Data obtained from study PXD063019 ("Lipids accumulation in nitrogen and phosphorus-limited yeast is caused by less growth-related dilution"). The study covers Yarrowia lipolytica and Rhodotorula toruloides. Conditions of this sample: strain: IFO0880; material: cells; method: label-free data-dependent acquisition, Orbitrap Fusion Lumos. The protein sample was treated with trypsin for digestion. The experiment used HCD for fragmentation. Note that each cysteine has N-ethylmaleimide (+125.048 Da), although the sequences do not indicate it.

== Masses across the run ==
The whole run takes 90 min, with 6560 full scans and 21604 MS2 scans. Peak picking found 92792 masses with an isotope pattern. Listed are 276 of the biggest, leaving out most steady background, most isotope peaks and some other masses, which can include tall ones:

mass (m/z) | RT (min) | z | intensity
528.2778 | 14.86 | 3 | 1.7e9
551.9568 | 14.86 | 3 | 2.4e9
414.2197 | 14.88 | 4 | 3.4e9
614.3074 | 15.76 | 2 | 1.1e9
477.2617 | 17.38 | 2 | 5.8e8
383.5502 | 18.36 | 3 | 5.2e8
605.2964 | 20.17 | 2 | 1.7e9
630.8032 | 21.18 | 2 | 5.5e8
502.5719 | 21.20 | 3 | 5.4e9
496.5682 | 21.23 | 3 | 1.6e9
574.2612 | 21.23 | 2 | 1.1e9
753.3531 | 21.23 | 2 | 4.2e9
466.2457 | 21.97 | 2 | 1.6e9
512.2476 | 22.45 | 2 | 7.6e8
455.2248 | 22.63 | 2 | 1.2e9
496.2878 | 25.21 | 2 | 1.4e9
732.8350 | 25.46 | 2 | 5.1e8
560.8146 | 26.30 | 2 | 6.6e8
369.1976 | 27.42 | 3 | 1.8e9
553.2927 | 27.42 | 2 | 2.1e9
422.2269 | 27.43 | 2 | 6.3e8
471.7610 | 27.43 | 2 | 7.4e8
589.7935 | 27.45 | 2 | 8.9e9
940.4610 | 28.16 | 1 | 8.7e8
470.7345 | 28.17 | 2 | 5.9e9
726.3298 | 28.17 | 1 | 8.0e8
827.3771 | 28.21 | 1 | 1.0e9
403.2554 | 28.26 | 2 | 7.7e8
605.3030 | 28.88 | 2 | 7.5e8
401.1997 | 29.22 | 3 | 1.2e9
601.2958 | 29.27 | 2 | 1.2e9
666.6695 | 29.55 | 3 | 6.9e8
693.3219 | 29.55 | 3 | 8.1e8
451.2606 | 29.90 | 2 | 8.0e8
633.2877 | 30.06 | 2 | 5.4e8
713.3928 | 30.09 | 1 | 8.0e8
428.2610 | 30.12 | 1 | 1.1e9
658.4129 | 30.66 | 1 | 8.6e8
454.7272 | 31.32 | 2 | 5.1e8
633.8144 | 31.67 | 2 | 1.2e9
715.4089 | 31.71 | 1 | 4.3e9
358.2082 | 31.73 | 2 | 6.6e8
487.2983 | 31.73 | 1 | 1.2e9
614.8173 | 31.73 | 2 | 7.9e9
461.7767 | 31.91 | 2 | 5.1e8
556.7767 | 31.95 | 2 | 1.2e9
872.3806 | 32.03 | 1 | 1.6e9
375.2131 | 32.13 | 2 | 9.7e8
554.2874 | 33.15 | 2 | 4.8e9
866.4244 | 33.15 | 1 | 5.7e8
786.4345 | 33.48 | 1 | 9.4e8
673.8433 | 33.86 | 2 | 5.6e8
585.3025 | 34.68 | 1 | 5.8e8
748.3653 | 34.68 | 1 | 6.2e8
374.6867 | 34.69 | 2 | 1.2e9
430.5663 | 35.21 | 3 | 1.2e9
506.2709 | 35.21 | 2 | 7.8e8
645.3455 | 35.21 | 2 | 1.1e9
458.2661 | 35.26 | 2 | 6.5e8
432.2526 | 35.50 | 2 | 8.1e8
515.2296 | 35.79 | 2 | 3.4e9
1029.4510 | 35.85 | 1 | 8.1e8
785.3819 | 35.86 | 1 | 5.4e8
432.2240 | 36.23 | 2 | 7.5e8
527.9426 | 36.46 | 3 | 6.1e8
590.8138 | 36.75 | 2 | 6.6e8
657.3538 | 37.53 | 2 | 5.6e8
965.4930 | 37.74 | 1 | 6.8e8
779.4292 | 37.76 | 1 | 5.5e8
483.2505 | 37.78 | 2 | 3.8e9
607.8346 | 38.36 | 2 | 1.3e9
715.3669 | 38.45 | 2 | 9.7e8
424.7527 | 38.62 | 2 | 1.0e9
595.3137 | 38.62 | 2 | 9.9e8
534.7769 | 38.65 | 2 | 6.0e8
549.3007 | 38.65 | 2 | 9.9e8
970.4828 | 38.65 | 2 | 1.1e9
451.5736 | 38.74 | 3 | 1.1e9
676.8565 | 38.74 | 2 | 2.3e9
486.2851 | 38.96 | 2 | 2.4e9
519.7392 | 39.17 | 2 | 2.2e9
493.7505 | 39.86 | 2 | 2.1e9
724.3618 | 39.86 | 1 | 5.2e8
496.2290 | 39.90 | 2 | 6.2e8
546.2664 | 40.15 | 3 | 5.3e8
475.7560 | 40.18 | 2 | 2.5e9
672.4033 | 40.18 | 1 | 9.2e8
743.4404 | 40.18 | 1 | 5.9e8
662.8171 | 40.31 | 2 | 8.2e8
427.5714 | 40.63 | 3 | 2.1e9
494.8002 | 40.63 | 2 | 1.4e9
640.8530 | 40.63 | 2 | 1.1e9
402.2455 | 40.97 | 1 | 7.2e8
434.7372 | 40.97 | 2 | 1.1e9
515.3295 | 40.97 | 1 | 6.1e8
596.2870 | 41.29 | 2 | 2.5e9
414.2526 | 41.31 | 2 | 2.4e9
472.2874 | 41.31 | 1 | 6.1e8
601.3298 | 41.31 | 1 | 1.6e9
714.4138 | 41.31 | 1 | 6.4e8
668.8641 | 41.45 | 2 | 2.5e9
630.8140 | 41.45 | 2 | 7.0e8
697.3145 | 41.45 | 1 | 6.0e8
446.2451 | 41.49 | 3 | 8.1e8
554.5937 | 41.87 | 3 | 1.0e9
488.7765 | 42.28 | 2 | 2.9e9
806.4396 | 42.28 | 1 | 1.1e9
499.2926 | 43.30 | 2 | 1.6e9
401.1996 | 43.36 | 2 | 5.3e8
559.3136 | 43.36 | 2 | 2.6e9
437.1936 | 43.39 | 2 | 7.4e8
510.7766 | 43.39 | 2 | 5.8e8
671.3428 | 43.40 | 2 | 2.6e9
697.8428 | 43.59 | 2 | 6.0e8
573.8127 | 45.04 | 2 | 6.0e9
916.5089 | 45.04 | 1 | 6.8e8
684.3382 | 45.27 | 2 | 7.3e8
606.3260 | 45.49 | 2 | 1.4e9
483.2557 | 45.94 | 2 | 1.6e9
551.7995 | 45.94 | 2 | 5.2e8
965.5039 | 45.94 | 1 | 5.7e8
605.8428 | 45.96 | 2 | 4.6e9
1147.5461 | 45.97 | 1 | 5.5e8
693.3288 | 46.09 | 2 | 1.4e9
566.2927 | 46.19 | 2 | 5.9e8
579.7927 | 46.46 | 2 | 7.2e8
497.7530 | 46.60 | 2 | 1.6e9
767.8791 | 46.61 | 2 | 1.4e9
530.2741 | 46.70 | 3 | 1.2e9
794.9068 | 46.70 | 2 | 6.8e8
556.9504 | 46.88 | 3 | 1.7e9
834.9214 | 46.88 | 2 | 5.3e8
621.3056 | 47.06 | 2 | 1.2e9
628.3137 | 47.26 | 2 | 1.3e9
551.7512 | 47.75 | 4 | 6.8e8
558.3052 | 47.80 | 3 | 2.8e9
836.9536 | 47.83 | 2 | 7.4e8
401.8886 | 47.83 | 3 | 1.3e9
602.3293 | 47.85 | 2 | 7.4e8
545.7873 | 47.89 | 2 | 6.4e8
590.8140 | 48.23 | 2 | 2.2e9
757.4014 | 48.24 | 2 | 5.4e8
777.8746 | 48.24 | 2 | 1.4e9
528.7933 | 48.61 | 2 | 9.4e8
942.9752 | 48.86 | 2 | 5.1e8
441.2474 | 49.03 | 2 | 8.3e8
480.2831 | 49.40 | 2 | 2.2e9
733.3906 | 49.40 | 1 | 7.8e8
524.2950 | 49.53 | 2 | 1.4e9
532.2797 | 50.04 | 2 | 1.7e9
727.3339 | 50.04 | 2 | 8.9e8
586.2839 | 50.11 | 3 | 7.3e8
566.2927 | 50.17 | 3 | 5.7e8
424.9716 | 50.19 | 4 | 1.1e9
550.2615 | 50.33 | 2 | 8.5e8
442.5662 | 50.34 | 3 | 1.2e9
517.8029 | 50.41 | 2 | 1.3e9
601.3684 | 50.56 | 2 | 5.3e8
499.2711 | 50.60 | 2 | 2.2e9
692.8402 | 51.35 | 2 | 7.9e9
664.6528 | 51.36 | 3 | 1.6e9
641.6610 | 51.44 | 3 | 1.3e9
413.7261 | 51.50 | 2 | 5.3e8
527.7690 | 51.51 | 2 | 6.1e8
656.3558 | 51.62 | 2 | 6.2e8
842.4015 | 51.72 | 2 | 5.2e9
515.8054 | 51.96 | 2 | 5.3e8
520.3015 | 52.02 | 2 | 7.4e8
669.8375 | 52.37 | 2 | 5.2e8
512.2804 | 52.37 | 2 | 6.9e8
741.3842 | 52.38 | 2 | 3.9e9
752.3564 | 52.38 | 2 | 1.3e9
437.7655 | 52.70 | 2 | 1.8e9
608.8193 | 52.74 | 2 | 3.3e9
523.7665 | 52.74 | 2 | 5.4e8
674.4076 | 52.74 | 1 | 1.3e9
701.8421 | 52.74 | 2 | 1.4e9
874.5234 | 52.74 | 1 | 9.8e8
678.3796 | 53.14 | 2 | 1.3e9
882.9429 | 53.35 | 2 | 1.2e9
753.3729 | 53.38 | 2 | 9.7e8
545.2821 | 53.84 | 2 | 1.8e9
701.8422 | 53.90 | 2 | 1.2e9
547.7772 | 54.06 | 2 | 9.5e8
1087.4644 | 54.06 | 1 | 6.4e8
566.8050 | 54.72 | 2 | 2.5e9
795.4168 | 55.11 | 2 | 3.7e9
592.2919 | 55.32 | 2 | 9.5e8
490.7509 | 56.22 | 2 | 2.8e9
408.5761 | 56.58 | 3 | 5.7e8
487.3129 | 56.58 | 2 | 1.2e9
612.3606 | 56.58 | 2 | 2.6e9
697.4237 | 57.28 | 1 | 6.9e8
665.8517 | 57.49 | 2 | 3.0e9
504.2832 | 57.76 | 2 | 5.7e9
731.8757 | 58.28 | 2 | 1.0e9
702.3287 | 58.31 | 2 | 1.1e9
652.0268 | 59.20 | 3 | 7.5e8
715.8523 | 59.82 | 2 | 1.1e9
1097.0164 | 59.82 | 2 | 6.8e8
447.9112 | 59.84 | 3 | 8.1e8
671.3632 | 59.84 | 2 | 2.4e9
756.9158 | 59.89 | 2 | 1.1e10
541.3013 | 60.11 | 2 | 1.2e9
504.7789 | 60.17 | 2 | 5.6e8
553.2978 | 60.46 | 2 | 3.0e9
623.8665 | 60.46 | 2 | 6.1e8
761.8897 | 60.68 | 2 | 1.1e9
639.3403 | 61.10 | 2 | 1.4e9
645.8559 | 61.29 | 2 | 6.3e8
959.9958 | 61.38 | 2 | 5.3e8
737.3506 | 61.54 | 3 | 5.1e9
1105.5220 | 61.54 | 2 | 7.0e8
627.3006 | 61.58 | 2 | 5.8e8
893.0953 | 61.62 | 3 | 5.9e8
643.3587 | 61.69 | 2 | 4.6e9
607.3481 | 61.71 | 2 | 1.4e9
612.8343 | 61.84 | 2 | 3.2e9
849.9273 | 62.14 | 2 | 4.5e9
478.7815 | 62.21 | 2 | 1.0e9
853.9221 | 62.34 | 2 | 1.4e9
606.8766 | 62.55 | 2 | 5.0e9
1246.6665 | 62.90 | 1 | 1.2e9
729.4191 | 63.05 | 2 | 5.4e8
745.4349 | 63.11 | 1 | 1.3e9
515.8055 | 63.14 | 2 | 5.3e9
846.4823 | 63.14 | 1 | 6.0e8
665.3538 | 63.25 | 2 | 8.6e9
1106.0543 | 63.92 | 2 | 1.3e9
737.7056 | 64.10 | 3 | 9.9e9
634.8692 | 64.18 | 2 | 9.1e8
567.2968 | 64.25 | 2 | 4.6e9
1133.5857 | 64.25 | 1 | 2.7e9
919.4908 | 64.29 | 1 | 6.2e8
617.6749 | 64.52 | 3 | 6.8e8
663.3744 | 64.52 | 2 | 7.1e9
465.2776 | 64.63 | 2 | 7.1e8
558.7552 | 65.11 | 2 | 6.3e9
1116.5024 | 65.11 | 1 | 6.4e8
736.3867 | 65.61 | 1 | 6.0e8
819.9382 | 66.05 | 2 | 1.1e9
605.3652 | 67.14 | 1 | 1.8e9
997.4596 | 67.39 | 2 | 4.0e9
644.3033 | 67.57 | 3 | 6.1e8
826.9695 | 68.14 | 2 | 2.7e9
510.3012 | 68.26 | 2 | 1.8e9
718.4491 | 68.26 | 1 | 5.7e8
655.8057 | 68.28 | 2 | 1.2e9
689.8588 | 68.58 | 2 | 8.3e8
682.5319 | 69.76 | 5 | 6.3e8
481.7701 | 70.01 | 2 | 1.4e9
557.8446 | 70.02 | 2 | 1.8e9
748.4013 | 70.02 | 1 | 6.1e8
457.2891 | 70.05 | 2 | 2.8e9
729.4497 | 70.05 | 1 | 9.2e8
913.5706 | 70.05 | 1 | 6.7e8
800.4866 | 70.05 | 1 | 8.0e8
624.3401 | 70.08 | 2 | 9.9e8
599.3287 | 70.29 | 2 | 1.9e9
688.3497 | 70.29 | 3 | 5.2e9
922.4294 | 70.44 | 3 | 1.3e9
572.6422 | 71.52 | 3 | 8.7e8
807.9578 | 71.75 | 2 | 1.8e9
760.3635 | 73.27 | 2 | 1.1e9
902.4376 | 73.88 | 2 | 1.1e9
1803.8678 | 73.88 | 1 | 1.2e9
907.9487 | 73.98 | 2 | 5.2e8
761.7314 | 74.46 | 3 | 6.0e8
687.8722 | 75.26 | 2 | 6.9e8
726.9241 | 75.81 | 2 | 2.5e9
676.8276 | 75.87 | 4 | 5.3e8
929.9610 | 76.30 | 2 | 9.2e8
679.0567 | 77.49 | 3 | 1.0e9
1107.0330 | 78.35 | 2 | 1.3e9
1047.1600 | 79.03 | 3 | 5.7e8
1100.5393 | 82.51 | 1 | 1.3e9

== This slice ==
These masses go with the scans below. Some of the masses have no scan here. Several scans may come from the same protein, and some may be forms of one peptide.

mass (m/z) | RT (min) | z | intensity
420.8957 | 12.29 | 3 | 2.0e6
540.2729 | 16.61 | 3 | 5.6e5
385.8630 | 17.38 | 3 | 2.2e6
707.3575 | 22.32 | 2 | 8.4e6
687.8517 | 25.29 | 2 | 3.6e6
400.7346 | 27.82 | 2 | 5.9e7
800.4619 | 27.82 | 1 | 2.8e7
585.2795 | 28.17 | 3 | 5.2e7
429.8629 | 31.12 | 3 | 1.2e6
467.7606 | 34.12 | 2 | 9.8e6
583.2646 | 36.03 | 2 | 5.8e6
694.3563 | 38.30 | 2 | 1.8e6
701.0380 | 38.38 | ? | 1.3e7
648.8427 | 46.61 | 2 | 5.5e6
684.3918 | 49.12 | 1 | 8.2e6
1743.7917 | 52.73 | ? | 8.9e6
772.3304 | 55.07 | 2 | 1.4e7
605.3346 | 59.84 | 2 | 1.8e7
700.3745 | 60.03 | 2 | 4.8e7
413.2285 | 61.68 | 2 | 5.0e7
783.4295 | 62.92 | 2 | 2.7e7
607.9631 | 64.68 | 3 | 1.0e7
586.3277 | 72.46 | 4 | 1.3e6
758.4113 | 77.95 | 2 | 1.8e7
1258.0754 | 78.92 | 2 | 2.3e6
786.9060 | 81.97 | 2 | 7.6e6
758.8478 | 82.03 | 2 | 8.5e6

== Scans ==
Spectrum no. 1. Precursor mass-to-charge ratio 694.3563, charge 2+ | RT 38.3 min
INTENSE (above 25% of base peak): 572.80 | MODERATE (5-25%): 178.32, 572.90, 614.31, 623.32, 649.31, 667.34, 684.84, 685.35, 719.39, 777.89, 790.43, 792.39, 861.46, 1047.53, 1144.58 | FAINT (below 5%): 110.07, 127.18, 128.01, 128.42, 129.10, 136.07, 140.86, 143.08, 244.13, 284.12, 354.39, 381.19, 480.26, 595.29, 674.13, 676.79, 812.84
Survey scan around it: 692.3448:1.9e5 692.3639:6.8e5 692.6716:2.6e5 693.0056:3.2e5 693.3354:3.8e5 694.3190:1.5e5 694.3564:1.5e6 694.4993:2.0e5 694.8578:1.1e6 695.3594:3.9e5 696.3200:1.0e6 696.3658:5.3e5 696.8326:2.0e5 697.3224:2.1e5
Top hit: AATPDAAASAIEATK - very likely
Source protein: BY PROTMAP: gi|342319048|gb|EGU11000.1| putative DNA-binding protein cre-1 [Rhodotorula glutinis ATCC 204091] (FGENESH: predicted gene_14.38, A0A0K3CPK2)
Fragment annotation:
719.39 y7
790.43 y8
861.46 y9
1047.53 y11
1144.58 y12
572.80 y12^2
623.32 y13^2
143.08 b2
244.13 b3
129.10 y1-H2O
614.31 y13-H2O^2
685.35 parent-H2O^2
284.12 internal PDA

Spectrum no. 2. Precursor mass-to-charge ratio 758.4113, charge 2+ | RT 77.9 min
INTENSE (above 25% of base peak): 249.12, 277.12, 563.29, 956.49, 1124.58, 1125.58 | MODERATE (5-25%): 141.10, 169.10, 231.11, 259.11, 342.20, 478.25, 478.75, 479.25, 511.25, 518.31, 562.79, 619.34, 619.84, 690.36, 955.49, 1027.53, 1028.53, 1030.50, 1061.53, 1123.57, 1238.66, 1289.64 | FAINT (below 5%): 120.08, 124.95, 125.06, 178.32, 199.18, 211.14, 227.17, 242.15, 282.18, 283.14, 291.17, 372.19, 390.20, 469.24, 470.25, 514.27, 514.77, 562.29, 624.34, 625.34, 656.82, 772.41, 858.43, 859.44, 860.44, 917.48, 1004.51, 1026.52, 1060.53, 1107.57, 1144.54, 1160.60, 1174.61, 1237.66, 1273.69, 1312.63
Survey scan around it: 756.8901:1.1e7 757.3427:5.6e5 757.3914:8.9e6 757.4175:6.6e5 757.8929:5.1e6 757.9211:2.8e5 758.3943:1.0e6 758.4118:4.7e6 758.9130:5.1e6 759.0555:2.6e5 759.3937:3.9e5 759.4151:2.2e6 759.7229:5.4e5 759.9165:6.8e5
Top hit: LIDIGSNLGDPVFR - very likely
Source protein: BY PROTMAP: gi|342320347|gb|EGU12288.1| putative Hydrolase, TatD family protein [Rhodotorula glutinis ATCC 204091] (FGENESH: predicted gene_18.50, A0A0K3CRB0)
Fragment annotation:
518.31 y4
690.36 y6
917.48 y8
1004.51 y9
1061.53 y10
1174.61 y11
1289.64 y12
227.17 b2
342.20 b3
199.18 a2
120.08 imm. F
Looks chimeric with: EFLPAPSFIGYGSK (2+, m/z 756.89): b2 277.12, y3 291.17, b3 390.20, y5 511.25, y6 624.34, y8 858.43, y9 955.49, y10 1026.52, y11 1123.57

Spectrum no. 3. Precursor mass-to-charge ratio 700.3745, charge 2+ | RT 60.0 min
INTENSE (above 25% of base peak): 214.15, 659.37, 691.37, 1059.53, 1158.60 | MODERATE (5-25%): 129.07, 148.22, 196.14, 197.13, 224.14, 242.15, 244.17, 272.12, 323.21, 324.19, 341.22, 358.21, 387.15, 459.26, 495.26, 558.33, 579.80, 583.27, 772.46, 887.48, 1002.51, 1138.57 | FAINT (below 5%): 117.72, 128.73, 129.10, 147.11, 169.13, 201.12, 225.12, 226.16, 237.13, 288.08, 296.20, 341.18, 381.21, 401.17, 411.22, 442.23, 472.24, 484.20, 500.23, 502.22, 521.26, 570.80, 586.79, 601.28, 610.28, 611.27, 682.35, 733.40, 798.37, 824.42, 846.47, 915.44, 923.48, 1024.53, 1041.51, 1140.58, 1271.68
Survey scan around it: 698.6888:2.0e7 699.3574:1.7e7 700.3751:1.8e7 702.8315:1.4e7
Top hit: not identified

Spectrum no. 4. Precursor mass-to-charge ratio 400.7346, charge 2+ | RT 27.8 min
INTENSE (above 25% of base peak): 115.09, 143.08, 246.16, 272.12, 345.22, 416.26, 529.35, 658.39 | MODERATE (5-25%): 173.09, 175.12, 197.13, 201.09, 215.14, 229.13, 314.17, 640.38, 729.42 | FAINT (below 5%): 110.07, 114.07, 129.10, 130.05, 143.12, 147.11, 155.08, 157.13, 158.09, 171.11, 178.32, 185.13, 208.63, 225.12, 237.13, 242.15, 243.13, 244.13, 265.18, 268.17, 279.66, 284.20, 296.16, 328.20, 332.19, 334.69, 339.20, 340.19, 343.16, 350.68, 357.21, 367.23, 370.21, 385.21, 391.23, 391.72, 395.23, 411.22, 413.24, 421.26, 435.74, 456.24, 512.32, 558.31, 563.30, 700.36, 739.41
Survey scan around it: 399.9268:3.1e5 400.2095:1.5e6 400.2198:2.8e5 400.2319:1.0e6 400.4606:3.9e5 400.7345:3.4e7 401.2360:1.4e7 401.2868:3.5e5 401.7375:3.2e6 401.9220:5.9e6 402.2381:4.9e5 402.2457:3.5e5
Top hit: AAELAVAR - near certain
Source protein: T-complex protein 1 subunit eta (RHTO0S_23e01090g, A0A061BGP6)
Fragment annotation:
175.12 y1
246.16 y2
345.22 y3
416.26 y4
208.63 y4^2
529.35 y5
265.18 y5^2
658.39 y6
729.42 y7
143.08 b2
272.12 b3
385.21 b4
456.24 b5
158.09 y1-NH3
229.13 y2-NH3
328.20 y3-NH3
512.32 y5-NH3
640.38 y6-H2O
115.09 a2
244.13 a3
357.21 a4
143.12 internal AV-CO
157.13 internal LA-CO
171.11 internal AV
173.09 internal AE-CO
185.13 internal LA
201.09 internal AE
215.14 internal EL-CO
225.12 internal EL-H2O
242.15 internal AVA
243.13 internal EL
284.20 internal LAV
296.16 internal AEL-H2O
314.17 internal AEL
413.24 internal ELAV

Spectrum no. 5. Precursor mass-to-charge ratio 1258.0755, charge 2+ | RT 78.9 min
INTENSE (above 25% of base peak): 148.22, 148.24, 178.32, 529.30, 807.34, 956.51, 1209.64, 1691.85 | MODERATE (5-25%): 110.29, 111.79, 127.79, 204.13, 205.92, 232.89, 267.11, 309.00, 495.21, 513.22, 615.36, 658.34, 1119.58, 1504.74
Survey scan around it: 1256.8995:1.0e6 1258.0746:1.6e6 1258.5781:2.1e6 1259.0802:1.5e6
Top hit: EGSGSLMYWEQQYAQVEPLDGK - very likely
Source protein: Uncharacterized protein (AAT19DRAFT_8630, A0A2T0AHU0)
Fragment annotation:
204.13 y2
529.30 y5
658.34 y6
956.51 y9
1119.58 y10
1504.74 y13
513.22 b6-H2O
807.34 b8-H2O

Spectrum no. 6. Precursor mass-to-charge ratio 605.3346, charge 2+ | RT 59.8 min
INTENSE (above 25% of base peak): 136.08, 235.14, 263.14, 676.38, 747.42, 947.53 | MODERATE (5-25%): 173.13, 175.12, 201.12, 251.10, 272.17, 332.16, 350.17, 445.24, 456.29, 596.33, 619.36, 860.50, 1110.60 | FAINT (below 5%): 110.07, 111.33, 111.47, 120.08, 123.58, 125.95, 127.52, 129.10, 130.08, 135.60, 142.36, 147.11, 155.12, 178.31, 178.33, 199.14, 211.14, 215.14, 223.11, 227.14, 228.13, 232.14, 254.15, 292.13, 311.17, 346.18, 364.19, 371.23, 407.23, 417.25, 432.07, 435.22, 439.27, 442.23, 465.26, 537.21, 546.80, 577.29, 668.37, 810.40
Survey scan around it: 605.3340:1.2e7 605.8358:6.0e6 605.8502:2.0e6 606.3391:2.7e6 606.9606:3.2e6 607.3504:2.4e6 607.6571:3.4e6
Top hit: VYSLAGYPLAR - near certain
Source protein: Vacuolar assembling/sorting protein VPS16 (FGENESH: predicted gene_3.246, A0A0K3C891)
Fragment annotation:
175.12 y1
456.29 y4
619.36 y5
676.38 y6
747.42 y7
860.50 y8
947.53 y9
1110.60 y10
263.14 b2
350.17 b3
439.27 y4-NH3
465.26 y9-H2O^2
546.80 y10-H2O^2
332.16 b3-H2O
445.24 b4-H2O
235.14 a2
596.33 parent-H2O^2
173.13 internal SL-CO
201.12 internal SL
211.14 internal PL
223.11 internal YS-CO
251.10 internal YS
292.13 internal AGY
346.18 internal YSL-H2O
364.19 internal YSL
136.08 imm. Y

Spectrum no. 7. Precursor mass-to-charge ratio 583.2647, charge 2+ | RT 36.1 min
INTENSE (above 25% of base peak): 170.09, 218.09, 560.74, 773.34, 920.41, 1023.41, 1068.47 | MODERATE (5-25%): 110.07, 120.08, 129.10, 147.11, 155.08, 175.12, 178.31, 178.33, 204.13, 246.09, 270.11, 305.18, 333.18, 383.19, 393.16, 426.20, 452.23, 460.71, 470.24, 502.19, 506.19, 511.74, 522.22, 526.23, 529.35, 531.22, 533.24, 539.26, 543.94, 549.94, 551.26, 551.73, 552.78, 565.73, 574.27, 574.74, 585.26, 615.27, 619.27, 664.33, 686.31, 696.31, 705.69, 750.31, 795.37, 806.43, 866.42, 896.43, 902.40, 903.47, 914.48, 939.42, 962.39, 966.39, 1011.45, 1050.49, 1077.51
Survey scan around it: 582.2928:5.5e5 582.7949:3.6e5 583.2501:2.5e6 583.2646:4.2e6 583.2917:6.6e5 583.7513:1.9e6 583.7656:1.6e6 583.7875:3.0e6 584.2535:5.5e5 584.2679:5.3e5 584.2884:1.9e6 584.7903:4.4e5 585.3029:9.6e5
Top hit: unidentified

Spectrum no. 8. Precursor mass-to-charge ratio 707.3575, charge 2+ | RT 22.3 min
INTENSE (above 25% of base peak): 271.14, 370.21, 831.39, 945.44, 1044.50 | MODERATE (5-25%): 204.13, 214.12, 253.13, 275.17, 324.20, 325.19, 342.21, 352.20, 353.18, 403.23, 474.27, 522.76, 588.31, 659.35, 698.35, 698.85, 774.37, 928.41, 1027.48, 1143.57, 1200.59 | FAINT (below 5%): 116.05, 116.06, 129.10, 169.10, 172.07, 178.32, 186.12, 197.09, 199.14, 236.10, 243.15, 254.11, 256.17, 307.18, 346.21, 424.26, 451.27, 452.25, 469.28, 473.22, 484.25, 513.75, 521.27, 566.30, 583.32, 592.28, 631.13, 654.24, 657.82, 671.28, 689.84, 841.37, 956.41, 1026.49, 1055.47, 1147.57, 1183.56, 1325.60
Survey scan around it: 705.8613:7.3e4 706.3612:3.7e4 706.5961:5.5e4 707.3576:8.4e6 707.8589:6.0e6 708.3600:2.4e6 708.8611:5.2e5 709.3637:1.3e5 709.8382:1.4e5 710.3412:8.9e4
Top hit: VNGVVNGDANAGAAGK - near certain
Source protein: BY PROTMAP: gi|472585314|gb|EMS22868.1| phosphatidylinositol transporter [Rhodosporidium toruloides NP11] (FGENESH: predicted gene_11.166, A0A0K3CJG8)
Fragment annotation:
204.13 y2
275.17 y3
346.21 y4
403.23 y5
474.27 y6
588.31 y7
659.35 y8
774.37 y9
831.39 y10
945.44 y11
473.22 y11^2
1044.50 y12
522.76 y12^2
1143.57 y13
1200.59 y14
657.82 y15^2
214.12 b2
271.14 b3
370.21 b4
469.28 b5
583.32 b6
129.10 y1-H2O
928.41 y11-NH3
1026.49 y12-H2O
1027.48 y12-NH3
513.75 y12-H2O^2
197.09 b2-NH3
253.13 b3-H2O
254.11 b3-NH3
352.20 b4-H2O
353.18 b4-NH3
451.27 b5-H2O
452.25 b5-NH3
566.30 b6-NH3
186.12 a2
243.15 a3
342.21 a4
698.35 parent-H2O^2
698.85 parent-NH3^2
172.07 internal NG
199.14 internal VV
256.17 internal GVV

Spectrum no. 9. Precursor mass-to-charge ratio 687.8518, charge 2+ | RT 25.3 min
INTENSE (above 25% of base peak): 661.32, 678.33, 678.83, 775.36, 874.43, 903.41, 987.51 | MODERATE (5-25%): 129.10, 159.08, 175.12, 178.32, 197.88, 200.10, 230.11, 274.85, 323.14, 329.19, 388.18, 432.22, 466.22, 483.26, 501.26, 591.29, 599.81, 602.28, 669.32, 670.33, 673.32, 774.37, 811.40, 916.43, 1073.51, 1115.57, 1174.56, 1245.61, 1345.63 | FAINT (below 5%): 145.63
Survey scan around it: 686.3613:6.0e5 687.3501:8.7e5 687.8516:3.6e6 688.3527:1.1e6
Top hit: ASTQLVNGTAQER - near certain
Source protein: RNA polymerase II transcription factor SIII (Elongin) subunit A-domain containing protein (AAT19DRAFT_10124, A0A2S9ZZS4)
Fragment annotation:
175.12 y1
432.22 y3
661.32 y6
775.36 y7
874.43 y8
987.51 y9
1115.57 y10
159.08 b2
388.18 b4
501.26 b5
599.81 y11-H2O^2
483.26 b5-H2O
230.11 internal TQ
Looks chimeric with: QATGIETASGEPGR (2+, m/z 687.34): b2 200.10, y3 329.19, y6 602.28, y7 673.32, y9 903.41, b10 916.43, y11 1073.51, y12 1174.56, y13 1245.61

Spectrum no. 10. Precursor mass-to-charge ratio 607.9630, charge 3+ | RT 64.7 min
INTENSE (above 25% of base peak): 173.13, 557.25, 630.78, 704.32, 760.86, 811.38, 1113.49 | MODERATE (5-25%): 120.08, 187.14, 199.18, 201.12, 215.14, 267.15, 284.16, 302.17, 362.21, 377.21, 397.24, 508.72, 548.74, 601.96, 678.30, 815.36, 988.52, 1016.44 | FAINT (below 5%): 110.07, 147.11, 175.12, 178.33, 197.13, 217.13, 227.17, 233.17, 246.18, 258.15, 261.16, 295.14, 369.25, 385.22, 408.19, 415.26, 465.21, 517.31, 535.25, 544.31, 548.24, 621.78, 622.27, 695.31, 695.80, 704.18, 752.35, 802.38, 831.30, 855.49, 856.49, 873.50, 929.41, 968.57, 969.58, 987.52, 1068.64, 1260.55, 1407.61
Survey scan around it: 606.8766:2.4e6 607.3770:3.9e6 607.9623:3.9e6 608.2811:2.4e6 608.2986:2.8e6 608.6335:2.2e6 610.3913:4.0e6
Top hit: SLTLFFPSNHGEDTTR - near certain
Source protein: RHTO0S10e00716g1_1 (RHTO0S_10e00716g, A0A061BCW2)
Fragment annotation:
175.12 y1
377.21 y3
678.30 y6
815.36 y7
408.19 y7^2
929.41 y8
465.21 y8^2
1016.44 y9
508.72 y9^2
1113.49 y10
557.25 y10^2
1260.55 y11
630.78 y11^2
1407.61 y12
704.32 y12^2
760.86 y13^2
811.38 y14^2
201.12 b2
302.17 b3
415.26 b4
548.24 y10-H2O^2
548.74 y10-NH3^2
621.78 y11-H2O^2
622.27 y11-NH3^2
695.31 y12-H2O^2
695.80 y12-NH3^2
752.35 y13-NH3^2
802.38 y14-H2O^2
284.16 b3-H2O
397.24 b4-H2O
544.31 b5-H2O
173.13 a2
601.96 parent-H2O^3
187.14 internal LT-CO
197.13 internal LT-H2O
215.14 internal LT
233.17 internal LF-CO
261.16 internal LF
267.15 internal FF-CO
295.14 internal FF
362.21 internal TLF
110.07 imm. H
120.08 imm. F

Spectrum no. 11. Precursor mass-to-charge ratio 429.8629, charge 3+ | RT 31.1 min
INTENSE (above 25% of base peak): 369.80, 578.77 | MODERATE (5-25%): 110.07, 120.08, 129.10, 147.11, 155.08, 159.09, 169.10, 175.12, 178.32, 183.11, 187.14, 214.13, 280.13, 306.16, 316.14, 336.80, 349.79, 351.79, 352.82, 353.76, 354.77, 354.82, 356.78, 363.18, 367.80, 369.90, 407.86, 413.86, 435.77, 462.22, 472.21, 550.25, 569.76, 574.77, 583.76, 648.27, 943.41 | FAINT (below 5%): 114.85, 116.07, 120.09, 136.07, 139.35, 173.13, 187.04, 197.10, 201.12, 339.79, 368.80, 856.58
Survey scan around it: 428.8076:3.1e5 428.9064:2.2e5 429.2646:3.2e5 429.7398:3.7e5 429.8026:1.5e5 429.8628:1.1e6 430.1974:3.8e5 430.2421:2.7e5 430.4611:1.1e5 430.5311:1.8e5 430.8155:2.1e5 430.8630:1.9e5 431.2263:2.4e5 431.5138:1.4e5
Top hit: MGRPPTGCGMR - very likely
Source protein: Transcription factor (AAT19DRAFT_11333, A0A2S9ZXW6)
Fragment annotation:
175.12 y1
306.16 y2
363.18 y3
943.41 y8
472.21 y8^2
550.25 y9^2
578.77 y10^2
569.76 y10-H2O^2

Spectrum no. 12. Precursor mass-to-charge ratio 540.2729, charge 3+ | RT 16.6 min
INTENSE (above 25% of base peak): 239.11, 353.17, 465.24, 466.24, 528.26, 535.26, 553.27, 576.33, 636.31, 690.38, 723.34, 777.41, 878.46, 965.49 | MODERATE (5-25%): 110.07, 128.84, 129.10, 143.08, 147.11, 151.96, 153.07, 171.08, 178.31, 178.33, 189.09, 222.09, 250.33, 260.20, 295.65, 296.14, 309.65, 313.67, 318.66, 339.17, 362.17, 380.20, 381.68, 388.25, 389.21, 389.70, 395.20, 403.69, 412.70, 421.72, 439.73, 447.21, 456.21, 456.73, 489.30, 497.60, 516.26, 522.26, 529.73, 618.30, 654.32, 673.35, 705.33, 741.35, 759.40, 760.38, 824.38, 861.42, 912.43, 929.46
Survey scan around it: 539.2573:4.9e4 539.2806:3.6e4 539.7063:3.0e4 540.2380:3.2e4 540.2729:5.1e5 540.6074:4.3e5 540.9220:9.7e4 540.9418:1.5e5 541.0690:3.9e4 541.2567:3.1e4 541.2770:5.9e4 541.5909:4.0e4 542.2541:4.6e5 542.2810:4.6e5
Top hit: not identified

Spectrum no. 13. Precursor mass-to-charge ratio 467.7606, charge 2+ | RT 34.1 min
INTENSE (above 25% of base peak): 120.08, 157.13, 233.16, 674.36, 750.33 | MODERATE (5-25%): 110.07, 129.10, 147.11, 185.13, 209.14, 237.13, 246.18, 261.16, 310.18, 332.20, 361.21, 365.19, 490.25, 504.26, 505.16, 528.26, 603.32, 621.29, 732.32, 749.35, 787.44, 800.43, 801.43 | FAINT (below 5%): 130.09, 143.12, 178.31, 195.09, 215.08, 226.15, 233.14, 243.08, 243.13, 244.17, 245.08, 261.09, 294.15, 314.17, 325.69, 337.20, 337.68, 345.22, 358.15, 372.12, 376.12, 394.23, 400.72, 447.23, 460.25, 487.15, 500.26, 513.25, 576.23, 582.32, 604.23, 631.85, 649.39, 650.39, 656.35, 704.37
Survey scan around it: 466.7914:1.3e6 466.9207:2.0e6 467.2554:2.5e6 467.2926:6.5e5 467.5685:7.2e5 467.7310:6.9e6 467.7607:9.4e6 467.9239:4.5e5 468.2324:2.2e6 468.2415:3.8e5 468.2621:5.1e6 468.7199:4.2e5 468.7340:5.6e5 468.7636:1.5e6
Top hit: FLAVGHYK - near certain
Source protein: Mitochondrial fission 1 protein (AAT19DRAFT_12590, A0A2T0AGP8)
Fragment annotation:
147.11 y1
310.18 y2
447.23 y3
504.26 y4
603.32 y5
674.36 y6
337.68 y6^2
787.44 y7
394.23 y7^2
261.16 b2
332.20 b3
129.10 y1-H2O
130.09 y1-NH3
233.16 a2
157.13 internal LA-CO
185.13 internal LA
195.09 internal GH
294.15 internal VGH
358.15 internal GHY
365.19 internal AVGH
110.07 imm. H
120.08 imm. F

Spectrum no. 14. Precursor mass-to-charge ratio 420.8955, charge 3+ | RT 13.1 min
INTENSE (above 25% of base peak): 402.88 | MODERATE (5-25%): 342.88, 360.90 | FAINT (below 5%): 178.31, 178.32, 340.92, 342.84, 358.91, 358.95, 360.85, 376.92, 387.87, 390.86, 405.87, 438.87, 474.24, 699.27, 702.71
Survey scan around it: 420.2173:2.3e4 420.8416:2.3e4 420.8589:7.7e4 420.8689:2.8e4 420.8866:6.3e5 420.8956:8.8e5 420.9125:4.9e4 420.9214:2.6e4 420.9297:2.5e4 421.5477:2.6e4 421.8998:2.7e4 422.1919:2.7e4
Top hit: no reliable match

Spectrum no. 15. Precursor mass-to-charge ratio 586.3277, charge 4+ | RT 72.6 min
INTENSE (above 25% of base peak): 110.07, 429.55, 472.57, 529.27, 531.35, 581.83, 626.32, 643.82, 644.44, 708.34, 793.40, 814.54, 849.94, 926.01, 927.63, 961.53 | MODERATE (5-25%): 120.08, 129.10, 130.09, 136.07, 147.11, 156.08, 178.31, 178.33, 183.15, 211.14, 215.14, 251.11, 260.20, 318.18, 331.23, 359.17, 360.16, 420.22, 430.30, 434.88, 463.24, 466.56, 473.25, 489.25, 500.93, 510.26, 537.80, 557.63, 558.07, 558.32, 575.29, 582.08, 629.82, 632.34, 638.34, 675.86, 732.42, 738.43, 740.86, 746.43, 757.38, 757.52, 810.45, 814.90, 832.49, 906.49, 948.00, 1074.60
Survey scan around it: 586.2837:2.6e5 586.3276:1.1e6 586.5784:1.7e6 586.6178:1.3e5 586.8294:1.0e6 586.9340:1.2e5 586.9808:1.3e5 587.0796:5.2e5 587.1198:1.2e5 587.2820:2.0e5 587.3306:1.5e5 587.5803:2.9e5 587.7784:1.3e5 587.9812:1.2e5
Top hit: [Acetyl]-AHIKPEMQTAHEIGILTVALK - near certain
Source protein: Costars-domain containing protein (FGENESH: predicted gene_11.24, A0A0K3CLT4)
Fragment annotation:
147.11 y1
260.20 y2
331.23 y3
430.30 y4
531.35 y5
644.44 y6
757.52 y7
814.54 y8
927.63 y9
926.01 y17^2
558.07 y20^4
251.11 b2
489.25 b8^2
575.29 b10^2
643.82 b11^2
429.55 b11^3
708.34 b12^2
472.57 b12^3
510.26 b13^3
793.40 b14^2
529.27 b14^3
849.94 b15^2
906.49 b16^2
638.34 b17^3
129.10 y1-H2O
130.09 y1-NH3
738.43 y14-H2O^2
948.00 b17-H2O^2
581.83 parent-H2O^4
582.08 parent-NH3^4
215.14 internal LT
110.07 imm. H
558.32 y20^4 iso1

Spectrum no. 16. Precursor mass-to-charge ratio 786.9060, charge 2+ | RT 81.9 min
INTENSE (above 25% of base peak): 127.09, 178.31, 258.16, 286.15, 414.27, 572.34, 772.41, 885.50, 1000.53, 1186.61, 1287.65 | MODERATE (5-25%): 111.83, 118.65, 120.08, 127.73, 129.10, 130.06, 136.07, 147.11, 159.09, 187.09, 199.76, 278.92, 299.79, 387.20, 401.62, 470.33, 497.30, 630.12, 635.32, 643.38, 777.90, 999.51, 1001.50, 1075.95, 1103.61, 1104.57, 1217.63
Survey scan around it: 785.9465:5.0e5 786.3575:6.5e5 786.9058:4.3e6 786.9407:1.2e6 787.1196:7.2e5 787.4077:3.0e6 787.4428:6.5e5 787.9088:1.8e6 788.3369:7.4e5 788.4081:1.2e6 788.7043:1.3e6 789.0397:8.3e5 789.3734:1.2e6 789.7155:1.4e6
Top hit: VWTWDLEAGTPLGK - near certain
Source protein: BY PROTMAP: gi|472585208|gb|EMS22774.1| mitogen-activated protein kinase organizer 1 [Rhodosporidium toruloides NP11] gi|647400025|emb|CDR45111.1| RHTO0S10e05138g1_1 [Rhodosporidium toruloides] (FGENESH: predicted gene_6.192, A0A0K3CCE4)
Fragment annotation:
147.11 y1
414.27 y4
572.34 y6
643.38 y7
772.41 y8
885.50 y9
1000.53 y10
1186.61 y11
1287.65 y12
286.15 b2
387.20 b3
129.10 y1-H2O
497.30 y5-H2O
635.32 y12-H2O^2
258.16 a2
777.90 parent-H2O^2
159.09 imm. W

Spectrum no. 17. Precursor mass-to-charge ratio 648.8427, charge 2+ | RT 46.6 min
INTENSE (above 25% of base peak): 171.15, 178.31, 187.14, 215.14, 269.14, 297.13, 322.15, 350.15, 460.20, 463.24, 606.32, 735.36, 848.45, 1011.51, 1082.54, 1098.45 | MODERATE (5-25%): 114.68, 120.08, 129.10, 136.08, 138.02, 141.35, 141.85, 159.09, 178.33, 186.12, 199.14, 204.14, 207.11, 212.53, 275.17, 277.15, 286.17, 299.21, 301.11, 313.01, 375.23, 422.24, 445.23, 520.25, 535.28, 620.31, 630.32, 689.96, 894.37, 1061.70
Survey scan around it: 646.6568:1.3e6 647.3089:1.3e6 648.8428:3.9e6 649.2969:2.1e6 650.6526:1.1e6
Top hit: TIAYLEASTTAR - near certain
Source protein: BY PROTMAP: gi|472582340|gb|EMS20032.1| GDP-fucose protein O-fucosyltransferase [Rhodosporidium toruloides NP11] gi|647400245|emb|CDR45531.1| RHTO0S11e01640g1_1 [Rhodosporidium toruloides] (FGENESH: predicted gene_3.58, A0A0K3CEX2)
Fragment annotation:
535.28 y5
606.32 y6
735.36 y7
848.45 y8
1011.51 y9
1082.54 y10
215.14 b2
286.17 b3
187.14 a2
277.15 internal YL
136.08 imm. Y

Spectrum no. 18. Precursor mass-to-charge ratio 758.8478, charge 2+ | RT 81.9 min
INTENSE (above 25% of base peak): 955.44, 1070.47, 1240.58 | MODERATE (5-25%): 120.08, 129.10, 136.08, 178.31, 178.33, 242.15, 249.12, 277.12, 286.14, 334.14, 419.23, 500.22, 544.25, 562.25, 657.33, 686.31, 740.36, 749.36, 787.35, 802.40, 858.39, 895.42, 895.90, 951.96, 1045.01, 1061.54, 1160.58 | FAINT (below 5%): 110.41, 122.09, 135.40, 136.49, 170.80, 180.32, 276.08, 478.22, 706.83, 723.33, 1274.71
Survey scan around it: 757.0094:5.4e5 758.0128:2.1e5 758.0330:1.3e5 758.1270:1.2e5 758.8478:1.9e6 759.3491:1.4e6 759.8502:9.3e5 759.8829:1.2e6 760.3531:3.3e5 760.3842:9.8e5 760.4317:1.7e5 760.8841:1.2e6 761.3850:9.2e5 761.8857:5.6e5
Top hit: FEGLDPATWCPR - near certain
Source protein: Alpha/Beta hydrolase fold (FGENESH: predicted gene_2.50, A0A0K3C948)
Fragment annotation:
500.22 y3
686.31 y4
787.35 y5
858.39 y6
955.44 y7
478.22 y7^2
1070.47 y8
1240.58 y10
277.12 b2
334.14 b3
562.25 b5
249.12 a2
286.14 internal GLD
120.08 imm. F

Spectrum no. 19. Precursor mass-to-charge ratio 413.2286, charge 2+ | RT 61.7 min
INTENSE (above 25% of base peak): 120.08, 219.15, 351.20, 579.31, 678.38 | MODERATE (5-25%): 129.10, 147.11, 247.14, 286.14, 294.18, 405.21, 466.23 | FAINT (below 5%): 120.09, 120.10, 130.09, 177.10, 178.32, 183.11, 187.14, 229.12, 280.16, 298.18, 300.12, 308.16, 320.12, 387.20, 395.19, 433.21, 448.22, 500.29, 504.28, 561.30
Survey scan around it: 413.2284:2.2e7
Top hit: FVLDGFK - near certain
Source protein: Acyl-CoA dehydrogenase/oxidase, N-terminal and middle domain-containing protein (FGENESH: predicted gene_1.710, A0A0K3C5B5)
Fragment annotation:
147.11 y1
294.18 y2
351.20 y3
466.23 y4
579.31 y5
678.38 y6
247.14 b2
129.10 y1-H2O
130.09 y1-NH3
448.22 y4-H2O
561.30 y5-H2O
219.15 a2
229.12 internal LD
286.14 internal LDG
320.12 internal DGF
433.21 internal LDGF
120.08 imm. F

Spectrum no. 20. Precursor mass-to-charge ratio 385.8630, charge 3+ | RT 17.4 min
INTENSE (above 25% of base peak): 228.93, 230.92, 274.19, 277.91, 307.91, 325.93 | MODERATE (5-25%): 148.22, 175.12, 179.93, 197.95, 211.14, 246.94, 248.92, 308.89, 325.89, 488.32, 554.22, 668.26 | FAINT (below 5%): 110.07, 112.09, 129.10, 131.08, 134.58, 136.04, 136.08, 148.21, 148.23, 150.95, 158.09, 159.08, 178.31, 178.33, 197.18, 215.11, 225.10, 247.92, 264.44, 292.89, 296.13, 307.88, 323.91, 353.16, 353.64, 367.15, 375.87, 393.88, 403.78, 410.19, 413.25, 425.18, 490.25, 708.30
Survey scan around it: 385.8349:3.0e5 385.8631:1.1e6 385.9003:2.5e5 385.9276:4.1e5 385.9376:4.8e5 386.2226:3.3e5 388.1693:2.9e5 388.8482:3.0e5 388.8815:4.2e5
Top hit: ASHEENTLVR - near certain
Source protein: BY PROTMAP: gi|472585314|gb|EMS22868.1| phosphatidylinositol transporter [Rhodosporidium toruloides NP11] (FGENESH: predicted gene_11.166, A0A0K3CJG8)
Fragment annotation:
175.12 y1
274.19 y2
488.32 y4
159.08 b2
296.13 b3
425.18 b4
554.22 b5
668.26 b6
158.09 y1-NH3
490.25 y8-H2O^2
131.08 a2
110.07 imm. H
112.09 imm. R-NH3

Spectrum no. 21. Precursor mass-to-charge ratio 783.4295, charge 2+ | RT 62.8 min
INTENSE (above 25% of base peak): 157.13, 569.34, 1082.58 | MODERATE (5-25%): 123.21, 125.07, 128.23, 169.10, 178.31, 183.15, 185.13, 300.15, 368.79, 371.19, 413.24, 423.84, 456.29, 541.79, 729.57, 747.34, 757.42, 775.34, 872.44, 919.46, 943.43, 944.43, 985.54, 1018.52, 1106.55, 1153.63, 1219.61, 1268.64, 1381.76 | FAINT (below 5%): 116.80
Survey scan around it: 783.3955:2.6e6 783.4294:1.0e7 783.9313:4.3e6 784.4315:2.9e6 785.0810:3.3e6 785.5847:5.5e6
Top hit: AILDAPIDSTPPTVR - near certain
Source protein: Alpha/Beta hydrolase fold (FGENESH: predicted gene_9.254, A0A0K3CK31)
Fragment annotation:
569.34 y5
757.42 y7
872.44 y8
985.54 y9
1082.58 y10
541.79 y10^2
1153.63 y11
1268.64 y12
1381.76 y13
185.13 b2
413.24 b4
157.13 a2
169.10 internal AP

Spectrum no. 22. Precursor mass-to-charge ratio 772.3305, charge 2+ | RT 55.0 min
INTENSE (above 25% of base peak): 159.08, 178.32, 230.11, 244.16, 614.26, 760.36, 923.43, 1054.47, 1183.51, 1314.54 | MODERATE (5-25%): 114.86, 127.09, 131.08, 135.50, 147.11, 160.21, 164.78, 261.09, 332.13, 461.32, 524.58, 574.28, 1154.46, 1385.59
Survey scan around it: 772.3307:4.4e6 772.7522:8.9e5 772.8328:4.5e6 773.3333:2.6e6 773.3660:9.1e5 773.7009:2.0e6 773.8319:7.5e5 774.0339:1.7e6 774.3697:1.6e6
Top hit: SAAMEMYWNSEPK - near certain
Source protein: mRNA 3'-end-processing protein RNA14 (FGENESH: predicted gene_1.89, A0A0K3C5W3)
Fragment annotation:
147.11 y1
244.16 y2
574.28 y5
760.36 y6
923.43 y7
1054.47 y8
1183.51 y9
1314.54 y10
1385.59 y11
159.08 b2
230.11 b3
131.08 a2
332.13 internal AME

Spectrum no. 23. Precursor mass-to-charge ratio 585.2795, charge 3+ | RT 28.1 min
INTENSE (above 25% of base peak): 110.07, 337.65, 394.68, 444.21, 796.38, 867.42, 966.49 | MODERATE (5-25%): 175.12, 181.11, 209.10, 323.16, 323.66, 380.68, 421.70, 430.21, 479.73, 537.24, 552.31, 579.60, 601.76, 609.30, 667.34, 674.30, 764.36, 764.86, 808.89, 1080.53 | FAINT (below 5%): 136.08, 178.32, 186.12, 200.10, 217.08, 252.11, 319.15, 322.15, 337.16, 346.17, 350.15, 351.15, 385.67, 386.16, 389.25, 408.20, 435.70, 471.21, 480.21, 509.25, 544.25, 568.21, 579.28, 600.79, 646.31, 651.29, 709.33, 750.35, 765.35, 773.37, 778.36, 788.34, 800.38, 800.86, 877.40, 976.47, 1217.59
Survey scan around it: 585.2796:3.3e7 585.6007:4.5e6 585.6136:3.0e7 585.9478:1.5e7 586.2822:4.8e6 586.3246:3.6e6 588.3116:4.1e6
Top hit: HAQAEHNVAEDYTIR - near certain
Source protein: Phosphoglycerate mutase-like protein (AAT19DRAFT_11229, A0A2S9ZXJ3)
Fragment annotation:
175.12 y1
389.25 y3
552.31 y4
667.34 y5
796.38 y6
867.42 y7
966.49 y8
1080.53 y9
1217.59 y10
609.30 y10^2
709.33 y12^2
773.37 y13^2
808.89 y14^2
209.10 b2
337.16 b3
408.20 b4
537.24 b5
674.30 b6
337.65 b6^2
788.34 b7
394.68 b7^2
444.21 b8^2
479.73 b9^2
544.25 b10^2
601.76 b11^2
186.12 y3-H2O^2
600.79 y10-NH3^2
764.36 y13-H2O^2
764.86 y13-NH3^2
800.38 y14-NH3^2
319.15 b3-H2O
385.67 b7-H2O^2
386.16 b7-NH3^2
435.70 b8-NH3^2
471.21 b9-NH3^2
181.11 a2
509.25 a5
646.31 a6
579.28 parent-H2O^3
579.60 parent-NH3^3
200.10 internal AQ
252.11 internal HN
110.07 imm. H
136.08 imm. Y

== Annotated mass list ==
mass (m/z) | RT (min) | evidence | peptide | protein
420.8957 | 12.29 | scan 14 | unknown | -
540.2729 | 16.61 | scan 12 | unknown | -
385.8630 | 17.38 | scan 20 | ASHEENTLVR | BY PROTMAP: gi|472585314|gb|EMS22868.1| phosphatidylinositol transporter [Rhodosporidium toruloides NP11] (A0A0K3CJG8)
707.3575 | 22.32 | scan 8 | VNGVVNGDANAGAAGK | BY PROTMAP: gi|472585314|gb|EMS22868.1| phosphatidylinositol transporter [Rhodosporidium toruloides NP11] (A0A0K3CJG8)
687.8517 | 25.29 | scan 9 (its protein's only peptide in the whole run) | ASTQLVNGTAQER | RNA polymerase II transcription factor SIII (Elongin) subunit A-domain containing protein (A0A2S9ZZS4) (rests on one peptide)
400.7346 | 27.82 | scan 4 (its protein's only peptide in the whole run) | AAELAVAR | T-complex protein 1 subunit eta (A0A061BGP6) (rests on one peptide)
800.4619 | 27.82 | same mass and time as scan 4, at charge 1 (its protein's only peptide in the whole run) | AAELAVAR | T-complex protein 1 subunit eta (A0A061BGP6) (rests on one peptide)
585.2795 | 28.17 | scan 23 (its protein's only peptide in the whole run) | HAQAEHNVAEDYTIR | Phosphoglycerate mutase-like protein (A0A2S9ZXJ3) (rests on one peptide)
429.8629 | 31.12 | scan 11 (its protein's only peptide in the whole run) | MGRPPTGCGMR | Transcription factor (A0A2S9ZXW6) (rests on one peptide)
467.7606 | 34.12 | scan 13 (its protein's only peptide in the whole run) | FLAVGHYK | Mitochondrial fission 1 protein (A0A2T0AGP8) (rests on one peptide)
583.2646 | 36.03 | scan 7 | unknown | -
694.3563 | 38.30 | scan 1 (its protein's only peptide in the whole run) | AATPDAAASAIEATK | BY PROTMAP: gi|342319048|gb|EGU11000.1| putative DNA-binding protein cre-1 [Rhodotorula glutinis ATCC 204091] (A0A0K3CPK2) (rests on one peptide)
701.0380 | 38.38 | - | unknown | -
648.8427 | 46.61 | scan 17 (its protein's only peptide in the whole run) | TIAYLEASTTAR | BY PROTMAP: gi|472582340|gb|EMS20032.1| GDP-fucose protein O-fucosyltransferase [Rhodosporidium toruloides NP11] gi|647400245|emb|CDR45531.1| RHTO0S11e01640g1_1 [Rhodosporidium toruloides] (A0A0K3CEX2) (rests on one peptide)
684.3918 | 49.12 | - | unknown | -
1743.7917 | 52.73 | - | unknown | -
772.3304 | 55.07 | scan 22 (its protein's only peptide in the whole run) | SAAMEMYWNSEPK | mRNA 3'-end-processing protein RNA14 (A0A0K3C5W3) (rests on one peptide)
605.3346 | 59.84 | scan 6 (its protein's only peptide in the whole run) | VYSLAGYPLAR | Vacuolar assembling/sorting protein VPS16 (A0A0K3C891) (rests on one peptide)
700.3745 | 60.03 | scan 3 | unknown | -
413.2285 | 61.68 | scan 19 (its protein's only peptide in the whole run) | FVLDGFK | Acyl-CoA dehydrogenase/oxidase, N-terminal and middle domain-containing protein (A0A0K3C5B5) (rests on one peptide)
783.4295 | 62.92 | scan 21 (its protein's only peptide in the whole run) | AILDAPIDSTPPTVR | Alpha/Beta hydrolase fold (A0A0K3CK31) (rests on one peptide)
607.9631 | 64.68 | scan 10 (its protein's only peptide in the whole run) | SLTLFFPSNHGEDTTR | RHTO0S10e00716g1_1 (A0A061BCW2) (rests on one peptide)
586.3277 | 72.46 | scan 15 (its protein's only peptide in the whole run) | [Acetyl]-AHIKPEMQTAHEIGILTVALK | Costars-domain containing protein (A0A0K3CLT4) (rests on one peptide)
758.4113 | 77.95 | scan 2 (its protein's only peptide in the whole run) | LIDIGSNLGDPVFR | BY PROTMAP: gi|342320347|gb|EGU12288.1| putative Hydrolase, TatD family protein [Rhodotorula glutinis ATCC 204091] (A0A0K3CRB0) (rests on one peptide)
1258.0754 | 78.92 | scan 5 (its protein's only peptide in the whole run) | EGSGSLMYWEQQYAQVEPLDGK | Uncharacterized protein (A0A2T0AHU0) (rests on one peptide)
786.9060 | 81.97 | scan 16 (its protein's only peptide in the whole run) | VWTWDLEAGTPLGK | BY PROTMAP: gi|472585208|gb|EMS22774.1| mitogen-activated protein kinase organizer 1 [Rhodosporidium toruloides NP11] gi|647400025|emb|CDR45111.1| RHTO0S10e05138g1_1 [Rhodosporidium toruloides] (A0A0K3CCE4) (rests on one peptide)
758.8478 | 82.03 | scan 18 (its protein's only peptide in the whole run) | FEGLDPATWCPR | Alpha/Beta hydrolase fold (A0A0K3C948) (rests on one peptide)

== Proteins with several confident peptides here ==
- Scans 8 and 20: 2 peptides of BY PROTMAP: gi|472585314|gb|EMS22868.1| phosphatidylinositol transporter [Rhodosporidium toruloides NP11] (FGENESH: predicted gene_11.166, A0A0K3CJG8). These scans cover residues 57-66 and 339-354 of its 483 residues.